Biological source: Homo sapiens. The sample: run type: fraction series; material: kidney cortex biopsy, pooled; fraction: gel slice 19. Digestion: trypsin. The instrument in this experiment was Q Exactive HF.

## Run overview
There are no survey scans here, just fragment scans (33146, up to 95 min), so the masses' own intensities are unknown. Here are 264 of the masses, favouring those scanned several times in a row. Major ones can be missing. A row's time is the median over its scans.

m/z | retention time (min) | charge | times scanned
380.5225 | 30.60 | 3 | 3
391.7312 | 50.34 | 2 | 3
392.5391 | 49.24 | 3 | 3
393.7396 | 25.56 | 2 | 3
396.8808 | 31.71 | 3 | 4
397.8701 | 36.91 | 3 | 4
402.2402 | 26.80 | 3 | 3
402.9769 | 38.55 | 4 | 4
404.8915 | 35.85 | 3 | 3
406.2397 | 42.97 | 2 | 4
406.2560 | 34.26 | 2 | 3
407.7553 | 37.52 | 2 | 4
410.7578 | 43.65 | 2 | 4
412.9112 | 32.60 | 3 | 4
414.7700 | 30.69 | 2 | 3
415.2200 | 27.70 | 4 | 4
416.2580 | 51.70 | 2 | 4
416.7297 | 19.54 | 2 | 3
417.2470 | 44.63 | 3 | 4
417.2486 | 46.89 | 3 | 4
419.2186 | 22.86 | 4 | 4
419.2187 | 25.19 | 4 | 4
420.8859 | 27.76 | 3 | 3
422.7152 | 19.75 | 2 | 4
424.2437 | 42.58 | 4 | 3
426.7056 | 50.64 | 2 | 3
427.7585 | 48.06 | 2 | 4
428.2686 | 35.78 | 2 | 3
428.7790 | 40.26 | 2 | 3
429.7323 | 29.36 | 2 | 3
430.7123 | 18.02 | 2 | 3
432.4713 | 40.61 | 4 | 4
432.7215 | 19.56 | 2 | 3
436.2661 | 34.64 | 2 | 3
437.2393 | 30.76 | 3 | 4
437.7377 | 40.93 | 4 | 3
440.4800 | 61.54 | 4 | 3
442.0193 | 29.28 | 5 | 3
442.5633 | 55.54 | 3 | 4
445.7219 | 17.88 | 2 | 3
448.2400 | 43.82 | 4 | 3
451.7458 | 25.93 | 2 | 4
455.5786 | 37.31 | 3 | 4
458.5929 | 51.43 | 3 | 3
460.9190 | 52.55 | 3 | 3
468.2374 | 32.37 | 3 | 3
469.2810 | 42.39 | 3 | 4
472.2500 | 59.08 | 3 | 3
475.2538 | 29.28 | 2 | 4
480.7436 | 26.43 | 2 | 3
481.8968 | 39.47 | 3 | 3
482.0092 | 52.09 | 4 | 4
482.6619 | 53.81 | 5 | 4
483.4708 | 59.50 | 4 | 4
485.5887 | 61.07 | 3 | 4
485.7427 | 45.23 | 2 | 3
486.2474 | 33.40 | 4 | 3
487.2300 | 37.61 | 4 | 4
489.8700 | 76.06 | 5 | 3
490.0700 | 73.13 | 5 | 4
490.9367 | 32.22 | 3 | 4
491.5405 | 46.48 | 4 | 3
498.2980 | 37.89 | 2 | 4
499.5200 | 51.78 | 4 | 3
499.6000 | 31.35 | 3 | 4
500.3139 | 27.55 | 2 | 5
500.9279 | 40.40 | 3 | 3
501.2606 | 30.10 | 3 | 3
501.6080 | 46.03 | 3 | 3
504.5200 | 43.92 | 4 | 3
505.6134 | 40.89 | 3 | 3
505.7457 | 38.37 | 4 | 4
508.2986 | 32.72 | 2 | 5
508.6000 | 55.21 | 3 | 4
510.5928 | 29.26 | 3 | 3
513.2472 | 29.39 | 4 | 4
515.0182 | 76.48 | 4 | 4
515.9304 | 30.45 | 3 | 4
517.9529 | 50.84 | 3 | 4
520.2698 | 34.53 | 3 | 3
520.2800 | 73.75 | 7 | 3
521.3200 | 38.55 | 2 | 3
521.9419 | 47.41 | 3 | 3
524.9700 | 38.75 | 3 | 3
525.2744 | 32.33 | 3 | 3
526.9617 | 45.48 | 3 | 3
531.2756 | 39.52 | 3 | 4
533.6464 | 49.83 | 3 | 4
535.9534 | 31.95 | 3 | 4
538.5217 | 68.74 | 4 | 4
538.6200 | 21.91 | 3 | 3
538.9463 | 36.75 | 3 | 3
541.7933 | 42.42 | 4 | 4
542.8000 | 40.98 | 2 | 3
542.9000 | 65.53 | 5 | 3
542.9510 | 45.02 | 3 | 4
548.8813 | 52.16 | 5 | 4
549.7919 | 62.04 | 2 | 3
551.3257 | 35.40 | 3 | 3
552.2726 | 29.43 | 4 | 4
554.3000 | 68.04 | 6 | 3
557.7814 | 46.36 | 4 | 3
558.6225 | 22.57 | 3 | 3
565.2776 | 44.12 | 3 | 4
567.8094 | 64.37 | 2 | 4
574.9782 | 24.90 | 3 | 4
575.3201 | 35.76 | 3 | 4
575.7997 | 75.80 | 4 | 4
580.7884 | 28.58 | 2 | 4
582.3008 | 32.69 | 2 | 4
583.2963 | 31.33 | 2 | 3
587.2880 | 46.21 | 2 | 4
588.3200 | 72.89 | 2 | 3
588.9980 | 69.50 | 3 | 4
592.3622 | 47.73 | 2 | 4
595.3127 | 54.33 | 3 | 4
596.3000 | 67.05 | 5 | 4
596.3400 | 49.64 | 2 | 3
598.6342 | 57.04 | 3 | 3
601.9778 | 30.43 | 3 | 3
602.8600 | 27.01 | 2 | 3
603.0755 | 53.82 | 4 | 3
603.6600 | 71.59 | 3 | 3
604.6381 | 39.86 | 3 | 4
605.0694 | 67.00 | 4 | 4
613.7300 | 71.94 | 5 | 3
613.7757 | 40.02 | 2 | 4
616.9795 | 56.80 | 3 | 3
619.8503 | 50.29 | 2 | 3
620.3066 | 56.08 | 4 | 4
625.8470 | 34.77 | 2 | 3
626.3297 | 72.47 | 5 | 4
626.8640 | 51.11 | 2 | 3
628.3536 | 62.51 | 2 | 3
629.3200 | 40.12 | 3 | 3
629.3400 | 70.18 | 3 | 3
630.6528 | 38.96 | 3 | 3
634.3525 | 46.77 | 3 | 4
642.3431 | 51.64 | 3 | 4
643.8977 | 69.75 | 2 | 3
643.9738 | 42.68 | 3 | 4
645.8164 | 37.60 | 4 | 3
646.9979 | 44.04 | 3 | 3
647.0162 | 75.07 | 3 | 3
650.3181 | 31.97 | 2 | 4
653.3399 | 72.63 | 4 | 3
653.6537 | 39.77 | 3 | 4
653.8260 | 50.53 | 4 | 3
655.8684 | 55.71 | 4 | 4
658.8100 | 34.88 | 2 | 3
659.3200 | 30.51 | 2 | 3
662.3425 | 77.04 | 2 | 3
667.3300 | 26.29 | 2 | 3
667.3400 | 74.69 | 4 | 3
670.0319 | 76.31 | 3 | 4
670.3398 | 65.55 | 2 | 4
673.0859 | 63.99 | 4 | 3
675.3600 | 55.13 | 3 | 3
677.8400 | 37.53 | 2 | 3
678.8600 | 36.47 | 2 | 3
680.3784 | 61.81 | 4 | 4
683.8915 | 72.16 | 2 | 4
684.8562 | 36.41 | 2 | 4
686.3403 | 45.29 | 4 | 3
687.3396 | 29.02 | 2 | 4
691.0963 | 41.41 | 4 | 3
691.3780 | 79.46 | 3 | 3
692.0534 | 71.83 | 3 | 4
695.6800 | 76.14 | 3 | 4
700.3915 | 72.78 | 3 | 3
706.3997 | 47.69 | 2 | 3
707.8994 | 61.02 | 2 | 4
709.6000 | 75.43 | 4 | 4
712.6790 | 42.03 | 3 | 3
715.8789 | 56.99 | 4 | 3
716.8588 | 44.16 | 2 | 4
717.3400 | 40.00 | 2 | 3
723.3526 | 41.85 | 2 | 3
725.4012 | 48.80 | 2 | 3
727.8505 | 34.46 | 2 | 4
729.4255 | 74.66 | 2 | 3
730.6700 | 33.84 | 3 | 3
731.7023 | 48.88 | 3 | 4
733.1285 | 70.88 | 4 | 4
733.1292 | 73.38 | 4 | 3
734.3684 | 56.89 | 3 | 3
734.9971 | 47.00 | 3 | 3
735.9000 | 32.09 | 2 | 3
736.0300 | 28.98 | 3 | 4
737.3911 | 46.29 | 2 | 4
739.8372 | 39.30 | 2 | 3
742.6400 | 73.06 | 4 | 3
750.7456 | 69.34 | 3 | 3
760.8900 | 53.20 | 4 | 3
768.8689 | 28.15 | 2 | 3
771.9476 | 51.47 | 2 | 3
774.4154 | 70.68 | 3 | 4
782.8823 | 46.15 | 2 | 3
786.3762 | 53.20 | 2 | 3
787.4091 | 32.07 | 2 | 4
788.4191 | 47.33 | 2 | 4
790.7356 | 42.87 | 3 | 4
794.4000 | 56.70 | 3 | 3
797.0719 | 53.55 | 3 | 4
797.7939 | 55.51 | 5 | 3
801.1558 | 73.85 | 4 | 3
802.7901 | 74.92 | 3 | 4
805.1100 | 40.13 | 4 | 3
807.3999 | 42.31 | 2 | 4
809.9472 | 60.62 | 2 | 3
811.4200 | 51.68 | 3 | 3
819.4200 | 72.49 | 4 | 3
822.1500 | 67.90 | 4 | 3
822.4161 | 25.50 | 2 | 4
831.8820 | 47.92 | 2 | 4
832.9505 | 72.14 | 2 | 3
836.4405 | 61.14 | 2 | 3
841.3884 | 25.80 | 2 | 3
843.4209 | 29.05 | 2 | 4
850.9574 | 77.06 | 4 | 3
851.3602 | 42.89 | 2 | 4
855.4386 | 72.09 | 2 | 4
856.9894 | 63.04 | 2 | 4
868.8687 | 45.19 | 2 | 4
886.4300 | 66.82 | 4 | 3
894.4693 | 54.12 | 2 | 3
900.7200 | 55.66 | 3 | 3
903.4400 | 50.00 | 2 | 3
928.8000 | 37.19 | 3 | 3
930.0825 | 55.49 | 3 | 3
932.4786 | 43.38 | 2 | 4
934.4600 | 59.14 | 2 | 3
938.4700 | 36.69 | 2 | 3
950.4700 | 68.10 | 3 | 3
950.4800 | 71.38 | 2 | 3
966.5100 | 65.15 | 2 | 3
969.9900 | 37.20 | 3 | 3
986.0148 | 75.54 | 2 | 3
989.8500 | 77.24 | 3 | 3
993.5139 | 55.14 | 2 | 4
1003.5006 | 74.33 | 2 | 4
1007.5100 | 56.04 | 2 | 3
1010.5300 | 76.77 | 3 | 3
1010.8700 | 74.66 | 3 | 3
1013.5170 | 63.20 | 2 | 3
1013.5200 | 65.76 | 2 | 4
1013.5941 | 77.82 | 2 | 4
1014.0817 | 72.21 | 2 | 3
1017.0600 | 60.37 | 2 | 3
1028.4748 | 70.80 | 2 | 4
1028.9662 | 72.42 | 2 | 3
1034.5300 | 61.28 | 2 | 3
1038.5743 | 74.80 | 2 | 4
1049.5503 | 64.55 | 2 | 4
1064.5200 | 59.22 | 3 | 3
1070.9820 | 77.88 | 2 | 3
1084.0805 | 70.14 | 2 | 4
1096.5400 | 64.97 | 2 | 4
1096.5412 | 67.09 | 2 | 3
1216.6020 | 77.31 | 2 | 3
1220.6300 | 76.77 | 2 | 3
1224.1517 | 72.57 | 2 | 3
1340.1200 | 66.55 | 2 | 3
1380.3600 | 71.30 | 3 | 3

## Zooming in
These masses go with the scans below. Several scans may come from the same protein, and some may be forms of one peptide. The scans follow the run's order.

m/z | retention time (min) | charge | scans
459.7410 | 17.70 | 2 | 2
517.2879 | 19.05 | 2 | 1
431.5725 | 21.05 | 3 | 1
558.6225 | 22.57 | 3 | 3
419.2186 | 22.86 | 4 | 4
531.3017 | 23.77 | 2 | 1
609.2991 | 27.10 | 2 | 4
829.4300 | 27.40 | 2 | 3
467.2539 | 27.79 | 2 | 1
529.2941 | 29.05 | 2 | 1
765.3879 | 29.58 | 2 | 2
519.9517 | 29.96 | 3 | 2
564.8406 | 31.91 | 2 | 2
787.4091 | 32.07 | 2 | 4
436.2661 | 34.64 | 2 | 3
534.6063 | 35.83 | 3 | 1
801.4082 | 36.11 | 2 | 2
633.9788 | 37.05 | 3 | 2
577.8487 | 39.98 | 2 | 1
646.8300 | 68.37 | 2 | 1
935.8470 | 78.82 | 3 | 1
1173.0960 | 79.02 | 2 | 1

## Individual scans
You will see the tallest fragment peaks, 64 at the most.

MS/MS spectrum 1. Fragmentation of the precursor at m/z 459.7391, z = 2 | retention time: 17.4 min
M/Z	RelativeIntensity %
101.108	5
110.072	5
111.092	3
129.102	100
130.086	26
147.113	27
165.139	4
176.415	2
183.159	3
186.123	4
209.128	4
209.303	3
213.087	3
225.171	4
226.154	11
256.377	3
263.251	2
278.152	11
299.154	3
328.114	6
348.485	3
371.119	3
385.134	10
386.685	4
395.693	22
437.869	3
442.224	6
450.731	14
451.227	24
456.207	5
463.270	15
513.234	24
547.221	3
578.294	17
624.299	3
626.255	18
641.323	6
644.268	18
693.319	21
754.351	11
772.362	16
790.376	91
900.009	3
Assignment: KPDDGKMK
Match probability: 99%
Source protein: Lactoylglutathione lyase (GLO1, Q04760)
Explained peaks: 147.113 (y1), 278.152 (y2), 463.270 (y4), 578.294 (y5), 693.319 (y6), 790.376 (y7), 395.693 (y7++), 226.154 (b2), 456.207 (b4), 513.234 (b5), 641.323 (b6), 772.362 (b7), 386.685 (b7++), 129.102 (y1-H2O), 130.086 (y1-NH3), 209.128 (b2-NH3), 624.299 (b6-NH3), 754.351 (b7-H2O), 101.108 (a1), 450.731 (parent-H2O++), 451.227 (parent-NH3++), 186.123 (int GK), 213.087 (int PD), 328.114 (int PDD), 385.134 (int PDDG), 644.268 (int PDDGKM)

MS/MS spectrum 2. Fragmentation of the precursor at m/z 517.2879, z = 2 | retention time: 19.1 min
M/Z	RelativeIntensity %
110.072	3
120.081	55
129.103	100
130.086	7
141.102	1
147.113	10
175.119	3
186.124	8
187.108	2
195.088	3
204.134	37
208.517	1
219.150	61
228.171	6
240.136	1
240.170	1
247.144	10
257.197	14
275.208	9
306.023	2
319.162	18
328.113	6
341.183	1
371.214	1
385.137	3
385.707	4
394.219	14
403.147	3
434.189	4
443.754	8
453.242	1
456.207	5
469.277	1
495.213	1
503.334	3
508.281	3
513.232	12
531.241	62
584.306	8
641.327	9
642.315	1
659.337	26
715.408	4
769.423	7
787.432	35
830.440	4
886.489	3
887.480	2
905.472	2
Assignment: FVKKPDDGK
Match probability: 99%
Source protein: Lactoylglutathione lyase (GLO1, Q04760)
Explained peaks: 147.113 (y1), 204.134 (y2), 319.162 (y3), 434.189 (y4), 531.241 (y5), 659.337 (y6), 787.432 (y7), 394.219 (y7++), 443.754 (y8++), 247.144 (b2), 503.334 (b4), 715.408 (b6), 830.440 (b7), 129.103 (y1-H2O), 130.086 (y1-NH3), 186.124 (y2-H2O), 187.108 (y2-NH3), 513.232 (y5-H2O), 641.327 (y6-H2O), 642.315 (y6-NH3), 769.423 (y7-H2O), 385.707 (y7-NH3++), 219.150 (a2), 508.281 (parent-H2O++), 228.171 (int VK), 257.197 (int KK), 328.113 (int PDD), 341.183 (int KPD), 385.137 (int PDDG), 456.207 (int KPDD), 469.277 (int KKPD), 120.081 (imm F)

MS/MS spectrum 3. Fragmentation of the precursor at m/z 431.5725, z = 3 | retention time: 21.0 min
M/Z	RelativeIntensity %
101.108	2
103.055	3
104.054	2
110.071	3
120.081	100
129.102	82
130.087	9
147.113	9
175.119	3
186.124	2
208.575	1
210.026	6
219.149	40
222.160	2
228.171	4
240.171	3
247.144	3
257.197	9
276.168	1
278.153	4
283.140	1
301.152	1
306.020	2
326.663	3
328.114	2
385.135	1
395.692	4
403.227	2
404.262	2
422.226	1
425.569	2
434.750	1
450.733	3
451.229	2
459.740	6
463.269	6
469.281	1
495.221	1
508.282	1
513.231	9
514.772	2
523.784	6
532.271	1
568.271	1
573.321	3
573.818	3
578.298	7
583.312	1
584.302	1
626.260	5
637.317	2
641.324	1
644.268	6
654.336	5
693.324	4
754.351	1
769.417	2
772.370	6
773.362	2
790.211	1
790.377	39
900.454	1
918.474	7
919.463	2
Relative to scan 2, the neutral mass is about 259.13 Da heavier. The peaks in common include that scan's b2 and y1. Moved by the same mass: scan 2's y2 to 463.269 (y4 here), y3 to 578.298 (y5 here), y4 to 693.324 (y6 here), y5 to 790.377 (y7 here), y6 to 918.474 (y8 here).
Assignment: FVKKPDDGKMK
Match probability: 99%
Source protein: Lactoylglutathione lyase (GLO1, Q04760)
Explained peaks: 147.113 (y1), 278.153 (y2), 463.269 (y4), 578.298 (y5), 693.324 (y6), 790.377 (y7), 395.692 (y7++), 918.474 (y8), 459.740 (y8++), 523.784 (y9++), 573.321 (y10++), 247.144 (b2), 508.282 (b9++), 129.102 (y1-H2O), 130.087 (y1-NH3), 772.370 (y7-H2O), 900.454 (y8-H2O), 450.733 (y8-H2O++), 451.229 (y8-NH3++), 219.149 (a2), 425.569 (parent-H2O+++), 186.124 (int GK), 228.171 (int VK), 257.197 (int KK), 301.152 (int DGK), 328.114 (int PDD), 385.135 (int PDDG), 469.281 (int KKPD), 513.231 (int PDDGK), 644.268 (int PDDGKM), 101.108 (imm K), 104.054 (imm M), 120.081 (imm F), 573.818 (y10++ isotope)

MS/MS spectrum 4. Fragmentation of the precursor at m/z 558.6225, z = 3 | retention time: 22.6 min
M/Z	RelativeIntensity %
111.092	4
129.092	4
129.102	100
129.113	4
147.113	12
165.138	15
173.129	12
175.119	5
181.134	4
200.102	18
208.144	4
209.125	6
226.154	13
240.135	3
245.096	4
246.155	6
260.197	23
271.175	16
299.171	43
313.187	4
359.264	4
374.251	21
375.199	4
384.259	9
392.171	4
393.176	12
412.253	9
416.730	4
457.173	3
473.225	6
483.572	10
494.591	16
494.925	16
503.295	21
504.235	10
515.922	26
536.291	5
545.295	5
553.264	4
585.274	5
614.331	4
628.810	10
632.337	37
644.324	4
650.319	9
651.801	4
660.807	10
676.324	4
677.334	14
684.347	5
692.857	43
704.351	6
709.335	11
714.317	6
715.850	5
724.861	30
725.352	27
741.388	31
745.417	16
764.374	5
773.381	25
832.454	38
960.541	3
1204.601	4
Assignment: KPPM(ox)DEKSLEEARK
Match probability: 99%
Source protein: Glutathione S-transferase A1 (GSTA1, P08263) (or a close relative)
Explained peaks: 147.113 (y1), 374.251 (y3), 503.295 (y4), 632.337 (y5), 745.417 (y6), 832.454 (y7), 416.730 (y7++), 960.541 (y8), 545.295 (y9++), 1204.601 (y10), 676.324 (y11++), 724.861 (y12++), 483.572 (y12+++), 773.381 (y13++), 515.922 (y13+++), 226.154 (b2), 585.274 (b5), 714.317 (b6), 764.374 (b13++), 129.102 (y1-H2O), 614.331 (y5-H2O), 536.291 (y9-H2O++), 692.857 (y12-CH4SO++), 715.850 (y12-H2O++), 741.388 (y13-CH4SO++), 208.144 (b2-H2O), 209.125 (b2-NH3), 677.334 (b12-H2O++), 457.173 (int PPM(ox)D), 129.113 (imm R)

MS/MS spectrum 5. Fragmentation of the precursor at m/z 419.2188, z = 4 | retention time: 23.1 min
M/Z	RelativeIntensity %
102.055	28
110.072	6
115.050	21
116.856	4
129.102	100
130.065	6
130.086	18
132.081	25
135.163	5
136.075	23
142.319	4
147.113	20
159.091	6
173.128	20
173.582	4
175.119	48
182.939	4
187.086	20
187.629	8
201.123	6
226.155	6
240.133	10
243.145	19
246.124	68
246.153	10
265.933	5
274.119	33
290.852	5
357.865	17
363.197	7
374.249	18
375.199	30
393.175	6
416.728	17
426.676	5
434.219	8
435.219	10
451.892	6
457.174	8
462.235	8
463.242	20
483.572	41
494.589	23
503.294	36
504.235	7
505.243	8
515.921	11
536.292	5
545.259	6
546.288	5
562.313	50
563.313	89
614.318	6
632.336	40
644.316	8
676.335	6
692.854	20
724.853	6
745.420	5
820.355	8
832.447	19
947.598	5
Same neutral mass as scan 4, at another charge. The peaks in common include scan 4's y5, y6, y7, y7++, y11++, y12++, y12+++ and y13+++.
Assignment: KPPM(ox)DEKSLEEARK
Match probability: 99%
Source protein: Glutathione S-transferase A1 (GSTA1, P08263) (or a close relative)
Explained peaks: 147.113 (y1), 374.249 (y3), 187.629 (y3++), 503.294 (y4), 632.336 (y5), 745.420 (y6), 832.447 (y7), 416.728 (y7++), 676.335 (y11++), 724.853 (y12++), 483.572 (y12+++), 515.921 (y13+++), 226.155 (b2), 129.102 (y1-H2O), 130.086 (y1-NH3), 243.145 (y4-H2O++), 614.318 (y5-H2O), 536.292 (y9-H2O++), 692.854 (y12-CH4SO++), 457.174 (int PPM(ox)D), 102.055 (imm E)

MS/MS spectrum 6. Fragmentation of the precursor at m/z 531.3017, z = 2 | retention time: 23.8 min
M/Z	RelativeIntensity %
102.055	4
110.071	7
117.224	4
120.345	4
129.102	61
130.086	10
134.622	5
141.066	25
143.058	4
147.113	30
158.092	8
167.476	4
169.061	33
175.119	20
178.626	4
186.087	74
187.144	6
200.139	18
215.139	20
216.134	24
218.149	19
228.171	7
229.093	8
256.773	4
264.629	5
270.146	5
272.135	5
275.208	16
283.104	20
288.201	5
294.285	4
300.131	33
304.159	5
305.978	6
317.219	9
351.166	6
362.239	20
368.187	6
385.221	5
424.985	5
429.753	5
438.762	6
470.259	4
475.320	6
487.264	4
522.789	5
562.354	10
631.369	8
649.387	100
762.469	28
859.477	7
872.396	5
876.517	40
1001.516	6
Assignment: ANNLSSLSKK
Match probability: 99%
Source protein: Vesicle-trafficking protein SEC22b (SEC22B, O75396)
Explained peaks: 147.113 (y1), 275.208 (y2), 362.239 (y3), 475.320 (y4), 562.354 (y5), 649.387 (y6), 762.469 (y7), 876.517 (y8), 438.762 (y8++), 186.087 (b2), 300.131 (b3), 129.102 (y1-H2O), 130.086 (y1-NH3), 631.369 (y6-H2O), 859.477 (y8-NH3), 429.753 (y8-H2O++), 487.264 (y9-NH3++), 169.061 (b2-NH3), 283.104 (b3-NH3), 158.092 (a2), 272.135 (a3), 522.789 (parent-NH3++), 216.134 (int SK), 229.093 (int NN)

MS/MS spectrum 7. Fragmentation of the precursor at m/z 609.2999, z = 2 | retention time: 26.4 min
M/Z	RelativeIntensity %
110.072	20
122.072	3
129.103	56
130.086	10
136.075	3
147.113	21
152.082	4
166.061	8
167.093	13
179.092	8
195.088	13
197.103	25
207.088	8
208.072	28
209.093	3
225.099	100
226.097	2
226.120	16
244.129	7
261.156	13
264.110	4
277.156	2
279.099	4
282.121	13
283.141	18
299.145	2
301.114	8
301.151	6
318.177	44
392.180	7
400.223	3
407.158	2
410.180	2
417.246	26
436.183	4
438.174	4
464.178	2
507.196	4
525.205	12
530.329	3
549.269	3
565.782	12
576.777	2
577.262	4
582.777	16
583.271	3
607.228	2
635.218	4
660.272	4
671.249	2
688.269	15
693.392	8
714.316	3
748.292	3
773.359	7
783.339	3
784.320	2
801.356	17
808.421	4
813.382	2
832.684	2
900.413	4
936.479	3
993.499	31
Assignment: SHGQDYLVGNK
Match probability: 99%
Source protein: Glutathione S-transferase A1 (GSTA1, P08263) (or a close relative)
Explained peaks: 147.113 (y1), 261.156 (y2), 318.177 (y3), 417.246 (y4), 530.329 (y5), 693.392 (y6), 808.421 (y7), 936.479 (y8), 993.499 (y9), 565.782 (y10++), 225.099 (b2), 282.121 (b3), 410.180 (b4), 525.205 (b5), 688.269 (b6), 801.356 (b7), 900.413 (b8), 129.103 (y1-H2O), 130.086 (y1-NH3), 244.129 (y2-NH3), 301.151 (y3-NH3), 400.223 (y4-NH3), 207.088 (b2-H2O), 264.110 (b3-H2O), 507.196 (b5-H2O), 671.249 (b6-NH3), 783.339 (b7-H2O), 784.320 (b7-NH3), 392.180 (b7-H2O++), 197.103 (a2), 660.272 (a6), 773.359 (a7), 167.093 (int HG-CO), 195.088 (int HG), 277.156 (int YL), 279.099 (int DY), 301.114 (int GQD), 407.158 (int QDY), 438.174 (int HGQD), 464.178 (int GQDY), 110.072 (imm H), 136.075 (imm Y)

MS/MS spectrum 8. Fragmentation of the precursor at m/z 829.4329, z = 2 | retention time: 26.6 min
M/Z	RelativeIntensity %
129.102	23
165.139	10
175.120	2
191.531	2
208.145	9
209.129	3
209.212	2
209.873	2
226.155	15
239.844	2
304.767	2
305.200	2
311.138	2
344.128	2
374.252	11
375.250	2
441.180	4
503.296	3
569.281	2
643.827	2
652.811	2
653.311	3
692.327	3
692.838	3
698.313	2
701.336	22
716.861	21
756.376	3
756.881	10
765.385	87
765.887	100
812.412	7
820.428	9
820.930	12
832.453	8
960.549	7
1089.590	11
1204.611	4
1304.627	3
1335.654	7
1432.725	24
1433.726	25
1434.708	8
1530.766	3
Against scan 4, the neutral mass is about 15.99 Da lighter. The peaks in common include scan 4's b2, y3, y4, y7, y8 and y10. Moved by the same mass, divided by the ion's charge: that scan's b5 to 569.281, b6 to 698.313, b13++ to 756.376, y12++ to 716.861, y13++ to 765.385.
Assignment: KPPMDEKSLEEARK
Match probability: 99%
Source protein: Glutathione S-transferase A1 (GSTA1, P08263) (or a close relative)
Explained peaks: 374.252 (y3), 503.296 (y4), 832.453 (y7), 960.549 (y8), 1089.590 (y9), 1204.611 (y10), 1335.654 (y11), 1432.725 (y12), 716.861 (y12++), 765.385 (y13++), 226.155 (b2), 569.281 (b5), 698.313 (b6), 756.376 (b13++), 129.102 (y1-H2O), 756.881 (y13-NH3++), 208.145 (b2-H2O), 209.129 (b2-NH3), 305.200 (b3-H2O), 820.428 (parent-H2O++), 820.930 (parent-NH3++), 344.128 (int PMD), 441.180 (int PPMD), 765.887 (y13++ isotope), 1433.726 (y12 isotope)

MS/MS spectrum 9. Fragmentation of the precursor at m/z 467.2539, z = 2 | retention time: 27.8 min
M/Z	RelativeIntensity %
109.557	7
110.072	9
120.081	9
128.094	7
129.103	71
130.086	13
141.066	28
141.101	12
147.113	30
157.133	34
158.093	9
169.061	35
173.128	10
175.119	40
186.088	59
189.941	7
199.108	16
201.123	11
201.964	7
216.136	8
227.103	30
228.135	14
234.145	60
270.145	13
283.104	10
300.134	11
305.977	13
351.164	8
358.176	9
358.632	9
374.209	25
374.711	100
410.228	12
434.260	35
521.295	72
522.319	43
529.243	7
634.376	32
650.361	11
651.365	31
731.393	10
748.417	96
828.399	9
Relative to scan 6, this peptide measures about 128.10 Da lighter. Recurring here: scan 6's b2, b3 and y1. Shifted by that mass: that scan's y3 to 234.145 (y2 here), y5 to 434.260 (y4 here), y6 to 521.295 (y5 here), y7 to 634.376 (y6 here), y8 to 748.417 (y7 here).
Assignment: ANNLSSLSK
Match probability: 99%
Source protein: Vesicle-trafficking protein SEC22b (SEC22B, O75396)
Explained peaks: 147.113 (y1), 234.145 (y2), 434.260 (y4), 521.295 (y5), 634.376 (y6), 748.417 (y7), 374.711 (y7++), 186.088 (b2), 300.134 (b3), 129.103 (y1-H2O), 130.086 (y1-NH3), 216.136 (y2-H2O), 731.393 (y7-NH3), 169.061 (b2-NH3), 283.104 (b3-NH3), 158.093 (a2), 173.128 (int LS-CO), 201.123 (int LS), 228.135 (int NL)

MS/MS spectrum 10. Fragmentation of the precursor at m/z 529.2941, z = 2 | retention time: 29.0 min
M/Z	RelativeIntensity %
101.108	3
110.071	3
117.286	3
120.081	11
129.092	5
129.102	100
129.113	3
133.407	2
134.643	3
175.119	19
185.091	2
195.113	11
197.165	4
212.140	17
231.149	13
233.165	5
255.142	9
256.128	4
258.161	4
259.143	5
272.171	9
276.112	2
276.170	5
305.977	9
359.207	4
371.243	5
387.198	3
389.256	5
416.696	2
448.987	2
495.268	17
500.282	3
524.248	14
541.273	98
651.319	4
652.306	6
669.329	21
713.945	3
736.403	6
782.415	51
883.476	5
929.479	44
Assignment: KFLQPGS(fo)PR
Match probability: 90%
Source protein: Glutathione S-transferase A1 (GSTA1, P08263) (or a close relative)
Explained peaks: 175.119 (y1), 272.171 (y2), 387.198 (y3), 541.273 (y5), 669.329 (y6), 782.415 (y7), 929.479 (y8), 276.170 (b2), 389.256 (b3), 255.142 (y2-NH3), 524.248 (y5-NH3), 651.319 (y6-H2O), 652.306 (y6-NH3), 258.161 (b2-H2O), 259.143 (b2-NH3), 371.243 (b3-H2O), 500.282 (b4-NH3), 101.108 (a1), 120.081 (imm F), 129.113 (imm R)

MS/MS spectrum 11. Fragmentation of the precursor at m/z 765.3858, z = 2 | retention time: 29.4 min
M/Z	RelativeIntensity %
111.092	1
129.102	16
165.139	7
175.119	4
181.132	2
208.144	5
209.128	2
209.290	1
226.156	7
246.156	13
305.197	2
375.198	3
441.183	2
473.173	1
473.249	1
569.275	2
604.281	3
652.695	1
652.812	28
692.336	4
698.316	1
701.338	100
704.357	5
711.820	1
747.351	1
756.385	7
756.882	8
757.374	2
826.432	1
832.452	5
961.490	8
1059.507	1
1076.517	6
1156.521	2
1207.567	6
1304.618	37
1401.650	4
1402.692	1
Relative to scan 8, this peptide measures about 128.09 Da lighter. Recurring here: that scan's b2, b5 and b6. Moved by the same mass: scan 8's y3 to 246.156 (y2 here), y4 to 375.198 (y3 here), y7 to 704.357 (y6 here), y8 to 832.452 (y7 here), y9 to 961.490 (y8 here).
Assignment: KPPMDEKSLEEAR
Match probability: 99%
Source protein: Glutathione S-transferase A1 (GSTA1, P08263) (or a close relative)
Explained peaks: 175.119 (y1), 246.156 (y2), 375.198 (y3), 704.357 (y6), 832.452 (y7), 961.490 (y8), 1076.517 (y9), 1207.567 (y10), 604.281 (y10++), 1304.618 (y11), 652.812 (y11++), 1401.650 (y12), 701.338 (y12++), 226.156 (b2), 569.275 (b5), 698.316 (b6), 1059.507 (y9-NH3), 692.336 (y12-H2O++), 208.144 (b2-H2O), 209.128 (b2-NH3), 305.197 (b3-H2O), 756.385 (parent-H2O++), 441.183 (int PPMD), 473.173 (int PMDE), 756.882 (parent-H2O++ isotope)

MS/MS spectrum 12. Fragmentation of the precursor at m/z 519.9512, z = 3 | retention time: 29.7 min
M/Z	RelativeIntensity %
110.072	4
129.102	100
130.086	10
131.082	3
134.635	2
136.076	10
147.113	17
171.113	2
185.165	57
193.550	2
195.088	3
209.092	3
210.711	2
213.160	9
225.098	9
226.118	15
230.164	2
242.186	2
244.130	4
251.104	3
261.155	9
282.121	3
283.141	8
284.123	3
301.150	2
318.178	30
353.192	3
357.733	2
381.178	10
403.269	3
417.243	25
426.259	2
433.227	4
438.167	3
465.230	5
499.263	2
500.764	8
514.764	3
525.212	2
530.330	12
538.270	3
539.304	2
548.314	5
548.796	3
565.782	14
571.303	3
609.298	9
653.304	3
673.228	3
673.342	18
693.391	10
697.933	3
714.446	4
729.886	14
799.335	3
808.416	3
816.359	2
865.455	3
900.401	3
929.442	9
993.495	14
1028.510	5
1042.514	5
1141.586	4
Relative to scan 7, the neutral mass is about 340.25 Da heavier. Shared peaks include that scan's y2, y3, y4, y5, y6, y7, y9 and y10++. Moved by the same mass: scan 7's b5 to 865.455 (b8 here), b6 to 1028.510 (b9 here), b7 to 1141.586 (b10 here).
Assignment: VLKSHGQDYLVGNK
Match probability: 99%
Source protein: Glutathione S-transferase A1 (GSTA1, P08263) (or a close relative)
Explained peaks: 147.113 (y1), 261.155 (y2), 131.082 (y2++), 318.178 (y3), 417.243 (y4), 530.330 (y5), 693.391 (y6), 808.416 (y7), 993.495 (y9), 565.782 (y10++), 609.298 (y11++), 673.342 (y12++), 729.886 (y13++), 213.160 (b2), 865.455 (b8), 433.227 (b8++), 1028.510 (b9), 514.764 (b9++), 1141.586 (b10), 571.303 (b10++), 129.102 (y1-H2O), 130.086 (y1-NH3), 244.130 (y2-NH3), 301.150 (y3-NH3), 548.314 (b5-NH3), 185.165 (a2), 195.088 (int HG), 225.098 (int SH), 242.186 (int LK), 282.121 (int SHG), 353.192 (int KSH), 110.072 (imm H), 136.076 (imm Y)

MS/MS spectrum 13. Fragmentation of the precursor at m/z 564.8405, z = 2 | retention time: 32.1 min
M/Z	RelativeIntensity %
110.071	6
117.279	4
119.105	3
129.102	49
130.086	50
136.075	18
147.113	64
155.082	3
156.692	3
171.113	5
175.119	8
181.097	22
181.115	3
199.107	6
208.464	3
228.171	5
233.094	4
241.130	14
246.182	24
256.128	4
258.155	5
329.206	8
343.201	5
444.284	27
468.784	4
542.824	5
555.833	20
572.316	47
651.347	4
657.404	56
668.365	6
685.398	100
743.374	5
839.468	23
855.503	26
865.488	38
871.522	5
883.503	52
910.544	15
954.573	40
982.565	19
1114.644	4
Assignment: TRISNLPTVK
Match probability: 99%
Source protein: Glutathione S-transferase A1 (GSTA1, P08263) (or a close relative)
Explained peaks: 147.113 (y1), 246.182 (y2), 444.284 (y4), 871.522 (y8), 258.155 (b2), 572.316 (b5), 685.398 (b6), 343.201 (b6++), 883.503 (b8), 982.565 (b9), 129.102 (y1-H2O), 130.086 (y1-NH3), 228.171 (y2-H2O), 241.130 (b2-NH3), 668.365 (b6-NH3), 865.488 (b8-H2O), 657.404 (a6), 855.503 (a8), 954.573 (a9), 555.833 (parent-H2O++), 171.113 (int PT-CO), 181.097 (int PT-H2O), 199.107 (int PT)

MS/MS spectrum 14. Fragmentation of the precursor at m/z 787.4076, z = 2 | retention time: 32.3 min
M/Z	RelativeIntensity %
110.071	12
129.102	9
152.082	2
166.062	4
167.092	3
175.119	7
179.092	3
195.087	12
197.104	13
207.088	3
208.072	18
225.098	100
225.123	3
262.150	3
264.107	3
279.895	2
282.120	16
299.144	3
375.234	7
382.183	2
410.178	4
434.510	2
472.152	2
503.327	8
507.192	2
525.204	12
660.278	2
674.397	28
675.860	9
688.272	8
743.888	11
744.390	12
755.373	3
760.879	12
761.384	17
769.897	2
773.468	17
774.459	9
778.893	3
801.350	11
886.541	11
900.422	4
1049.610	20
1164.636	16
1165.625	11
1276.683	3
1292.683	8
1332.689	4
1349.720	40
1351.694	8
Against scan 7, this peptide measures about 356.22 Da heavier. Recurring here: that scan's b2, b3, b4, b5, b6, b7 and b8. Shifted by that mass: that scan's y1 to 503.327 (y4 here), y3 to 674.397 (y6 here), y4 to 773.468 (y7 here), y5 to 886.541 (y8 here), y6 to 1049.610 (y9 here).
Assignment: SHGQDYLVGNKLSR
Match probability: 99%
Source protein: Glutathione S-transferase A1 (GSTA1, P08263) (or a close relative)
Explained peaks: 175.119 (y1), 262.150 (y2), 375.234 (y3), 503.327 (y4), 674.397 (y6), 773.468 (y7), 886.541 (y8), 1049.610 (y9), 1164.636 (y10), 1292.683 (y11), 1349.720 (y12), 743.888 (y13++), 225.098 (b2), 282.120 (b3), 410.178 (b4), 525.204 (b5), 688.272 (b6), 801.350 (b7), 900.422 (b8), 1332.689 (y12-NH3), 207.088 (b2-H2O), 264.107 (b3-H2O), 507.192 (b5-H2O), 197.104 (a2), 382.183 (a4), 778.893 (parent-NH3++), 167.092 (int HG-CO), 195.087 (int HG), 110.071 (imm H), 744.390 (y13++ isotope)

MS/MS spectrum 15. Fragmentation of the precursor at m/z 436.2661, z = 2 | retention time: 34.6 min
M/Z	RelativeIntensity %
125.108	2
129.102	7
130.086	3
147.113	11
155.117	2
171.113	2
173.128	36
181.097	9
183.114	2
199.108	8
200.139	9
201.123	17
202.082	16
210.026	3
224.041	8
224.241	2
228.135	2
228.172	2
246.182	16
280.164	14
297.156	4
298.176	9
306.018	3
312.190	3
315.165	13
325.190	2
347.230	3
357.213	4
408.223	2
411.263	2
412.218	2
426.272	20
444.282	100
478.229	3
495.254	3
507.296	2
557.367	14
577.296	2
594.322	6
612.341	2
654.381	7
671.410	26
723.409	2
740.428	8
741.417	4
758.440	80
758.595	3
Against scan 13, this peptide measures about 257.15 Da lighter. Shared peaks include scan 13's y1, y2 and y4. Moved by the same mass: that scan's b5 to 315.165 (b3 here).
Assignment: ISNLPTVK
Match probability: 99%
Source protein: Glutathione S-transferase A1 (GSTA1, P08263) (or a close relative)
Explained peaks: 147.113 (y1), 246.182 (y2), 347.230 (y3), 444.282 (y4), 557.367 (y5), 671.410 (y6), 758.440 (y7), 201.123 (b2), 315.165 (b3), 129.102 (y1-H2O), 130.086 (y1-NH3), 228.172 (y2-H2O), 426.272 (y4-H2O), 654.381 (y6-NH3), 740.428 (y7-H2O), 741.417 (y7-NH3), 183.114 (b2-H2O), 297.156 (b3-H2O), 507.296 (b5-H2O), 173.128 (a2), 171.113 (int PT-CO), 181.097 (int PT-H2O), 199.108 (int PT), 200.139 (int NL-CO), 202.082 (int SN), 228.135 (int NL), 280.164 (int PTV-H2O), 298.176 (int PTV), 312.190 (int LPT), 411.263 (int LPTV), 412.218 (int SNLP)

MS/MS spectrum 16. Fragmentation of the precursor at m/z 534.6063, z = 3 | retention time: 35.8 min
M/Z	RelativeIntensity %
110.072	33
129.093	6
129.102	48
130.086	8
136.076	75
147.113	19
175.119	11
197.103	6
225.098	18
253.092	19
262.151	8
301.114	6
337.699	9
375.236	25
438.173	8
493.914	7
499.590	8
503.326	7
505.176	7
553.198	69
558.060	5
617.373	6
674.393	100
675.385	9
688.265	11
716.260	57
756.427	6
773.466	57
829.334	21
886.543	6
Compared with scan 14, this peptide measures about 28.00 Da heavier. The peaks in common include that scan's y1, y2, y3, y4, y6, y7 and y8. Shifted by that mass: that scan's b2 to 253.092, b4 to 438.173, b5 to 553.198, b6 to 716.260, b7 to 829.334.
Assignment: (fo)-SHGQDYLVGNKLSR
Match probability: 80%
Close rivals: S(fo)HGQDYLVGNKLSR 5%
The fragments leave the site open.
Source protein: Glutathione S-transferase A1 (GSTA1, P08263) (or a close relative)
Explained peaks (top candidate): 175.119 (y1), 262.151 (y2), 375.236 (y3), 503.326 (y4), 617.373 (y5), 674.393 (y6), 337.699 (y6++), 773.466 (y7), 886.543 (y8), 253.092 (b2), 438.173 (b4), 553.198 (b5), 716.260 (b6), 829.334 (b7), 756.427 (y7-NH3), 225.098 (a2), 688.265 (a6), 301.114 (int GQD), 110.072 (imm H), 136.076 (imm Y)

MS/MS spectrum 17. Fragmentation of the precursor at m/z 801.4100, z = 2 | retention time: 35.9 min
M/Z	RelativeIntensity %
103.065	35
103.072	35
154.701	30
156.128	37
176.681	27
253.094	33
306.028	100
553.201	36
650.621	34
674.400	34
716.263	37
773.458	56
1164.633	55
Assignment: (fo)-SHGQDYLVGNKLSR
Match probability: 30%
Close rivals: S(fo)HGQDYLVGNKLSR 10%
The fragments leave the site open.
Source protein: Glutathione S-transferase A1 (GSTA1, P08263) (or a close relative), if the peptide is right
Explained peaks (top candidate): 674.400 (y6), 773.458 (y7), 1164.633 (y10), 253.094 (b2), 553.201 (b5), 716.263 (b6)

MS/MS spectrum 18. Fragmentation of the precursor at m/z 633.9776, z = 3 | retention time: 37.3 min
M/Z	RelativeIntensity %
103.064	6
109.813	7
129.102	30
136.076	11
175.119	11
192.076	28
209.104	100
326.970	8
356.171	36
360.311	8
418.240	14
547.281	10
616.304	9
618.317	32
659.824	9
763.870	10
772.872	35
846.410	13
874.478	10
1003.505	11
Assignment: AHFPEDTVEQKAESVGR
Match probability: 99%
Source protein: Medium-chain acyl-CoA ligase ACSF2, mitochondrial (ACSF2, Q96CM8)
Explained peaks: 175.119 (y1), 418.240 (y4), 547.281 (y5), 618.317 (y6), 874.478 (y8), 1003.505 (y9), 659.824 (y12++), 772.872 (y14++), 846.410 (y15++), 209.104 (b2), 356.171 (b3), 763.870 (y14-H2O++)

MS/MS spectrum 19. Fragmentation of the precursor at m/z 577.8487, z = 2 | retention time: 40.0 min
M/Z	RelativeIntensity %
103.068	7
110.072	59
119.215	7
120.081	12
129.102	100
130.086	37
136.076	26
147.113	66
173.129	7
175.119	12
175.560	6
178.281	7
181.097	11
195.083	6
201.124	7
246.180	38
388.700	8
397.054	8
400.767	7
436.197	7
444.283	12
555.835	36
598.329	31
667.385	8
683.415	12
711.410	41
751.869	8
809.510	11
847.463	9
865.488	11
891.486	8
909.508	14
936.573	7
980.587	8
Assignment: (+26)-TRISNLPTVK
Match probability: 35%
Source protein: Glutathione S-transferase A1 (GSTA1, P08263) (or a close relative), if the peptide is right
Explained peaks: 147.113 (y1), 246.180 (y2), 444.283 (y4), 598.329 (b5), 711.410 (b6), 909.508 (b8), 129.102 (y1-H2O), 130.086 (y1-NH3), 683.415 (a6)

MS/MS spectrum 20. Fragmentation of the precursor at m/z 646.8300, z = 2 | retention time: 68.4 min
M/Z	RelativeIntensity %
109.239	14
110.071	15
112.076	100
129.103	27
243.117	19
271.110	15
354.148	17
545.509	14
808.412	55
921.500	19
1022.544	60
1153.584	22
Assignment: (ac)-PMTLGYWNIR
Match probability: 90%
Source protein: Glutathione S-transferase Mu 2 (GSTM2, P28161)
Explained peaks: 808.412 (y6), 921.500 (y7), 1022.544 (y8), 1153.584 (y9), 271.110 (b2), 354.148 (b3-H2O), 112.076 (a1), 243.117 (a2)

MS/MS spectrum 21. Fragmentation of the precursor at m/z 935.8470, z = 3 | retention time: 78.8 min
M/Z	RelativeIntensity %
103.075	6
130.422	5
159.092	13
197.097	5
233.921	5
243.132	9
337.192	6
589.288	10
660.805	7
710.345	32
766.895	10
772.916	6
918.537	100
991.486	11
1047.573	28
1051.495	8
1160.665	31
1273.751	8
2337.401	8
Assignment: LVHTQEPGEWLELLLEPGSLYILR
Match probability: 90%
Source protein: Alpha-ketoglutarate-dependent dioxygenase alkB homolog 7, mitochondrial (ALKBH7, Q9BT30)
Explained peaks: 918.537 (y8), 1047.573 (y9), 1160.665 (y10), 1273.751 (y11), 991.486 (b9), 589.288 (b10++), 710.345 (b12++), 766.895 (b13++), 243.132 (int LE), 159.092 (imm W)

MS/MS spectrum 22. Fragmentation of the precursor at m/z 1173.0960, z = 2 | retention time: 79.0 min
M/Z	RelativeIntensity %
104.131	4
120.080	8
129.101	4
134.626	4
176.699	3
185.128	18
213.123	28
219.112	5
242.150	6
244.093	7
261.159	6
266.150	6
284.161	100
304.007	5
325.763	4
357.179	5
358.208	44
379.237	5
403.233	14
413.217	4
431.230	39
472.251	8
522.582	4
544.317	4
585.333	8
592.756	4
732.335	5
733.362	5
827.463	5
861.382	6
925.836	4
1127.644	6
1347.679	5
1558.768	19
Assignment: (ac)-GLAFIQDPDGYWIEILNPNK
Match probability: 90%
Source protein: Lactoylglutathione lyase (GLO1, Q04760)
Explained peaks: 261.159 (y2), 358.208 (y3), 472.251 (y4), 585.333 (y5), 827.463 (y7), 1558.768 (y13), 213.123 (b2), 284.161 (b3), 431.230 (b4), 544.317 (b5), 129.101 (y1-H2O), 266.150 (b3-H2O), 413.217 (b4-H2O), 185.128 (a2), 403.233 (a4), 219.112 (int AF), 242.150 (int IQ), 244.093 (int QD), 357.179 (int IQD), 732.335 (int PDGYWI), 120.080 (imm F)

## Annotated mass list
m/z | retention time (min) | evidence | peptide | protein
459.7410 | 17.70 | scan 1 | KPDDGKMK | GLO1
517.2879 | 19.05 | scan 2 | FVKKPDDGK | GLO1
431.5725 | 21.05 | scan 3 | FVKKPDDGKMK | GLO1
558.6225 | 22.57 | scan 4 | KPPM(ox)DEKSLEEARK | GSTA1 (or a close relative)
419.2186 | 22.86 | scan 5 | KPPM(ox)DEKSLEEARK | GSTA1 (or a close relative)
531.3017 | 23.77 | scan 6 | ANNLSSLSKK | SEC22B
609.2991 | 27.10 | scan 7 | SHGQDYLVGNK | GSTA1 (or a close relative)
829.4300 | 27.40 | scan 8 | KPPMDEKSLEEARK | GSTA1 (or a close relative)
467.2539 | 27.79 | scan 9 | ANNLSSLSK | SEC22B
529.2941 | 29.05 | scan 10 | KFLQPGS(fo)PR | GSTA1 (or a close relative)
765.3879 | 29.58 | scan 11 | KPPMDEKSLEEAR | GSTA1 (or a close relative)
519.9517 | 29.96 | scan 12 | VLKSHGQDYLVGNK | GSTA1 (or a close relative)
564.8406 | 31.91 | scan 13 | TRISNLPTVK | GSTA1 (or a close relative)
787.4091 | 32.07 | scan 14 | SHGQDYLVGNKLSR | GSTA1 (or a close relative)
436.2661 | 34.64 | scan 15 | ISNLPTVK | GSTA1 (or a close relative)
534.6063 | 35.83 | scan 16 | (fo)-SHGQDYLVGNKLSR (site uncertain) | GSTA1 (or a close relative)
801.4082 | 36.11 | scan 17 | (fo)-SHGQDYLVGNKLSR (only a guess) | GSTA1 (or a close relative), if the peptide is right
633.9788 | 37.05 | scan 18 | AHFPEDTVEQKAESVGR | ACSF2
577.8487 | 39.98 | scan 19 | (+26)-TRISNLPTVK (only a guess) | GSTA1 (or a close relative), if the peptide is right
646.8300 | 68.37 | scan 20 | (ac)-PMTLGYWNIR | GSTM2
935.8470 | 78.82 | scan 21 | LVHTQEPGEWLELLLEPGSLYILR | ALKBH7
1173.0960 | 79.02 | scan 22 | (ac)-GLAFIQDPDGYWIEILNPNK | GLO1

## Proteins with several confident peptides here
- Scans 1, 2, 3 and 22: 4 peptides of Lactoylglutathione lyase (GLO1, Q04760). These scans cover residues 149-179 of its 184 residues.
- Scans 4, 5, 7, 8, 10, 11, 12, 13, 14, 15 and 16: 8 peptides of Glutathione S-transferase A1 (GSTA1, P08263). These scans cover residues 139-155 and 186-218 of its 222 residues. Each could also come from a close relative. Scans 17 and 19 may belong here too.
- Scans 6 and 9: 2 peptides of Vesicle-trafficking protein SEC22b (SEC22B, O75396). These scans cover residues 170-179 of its 215 residues.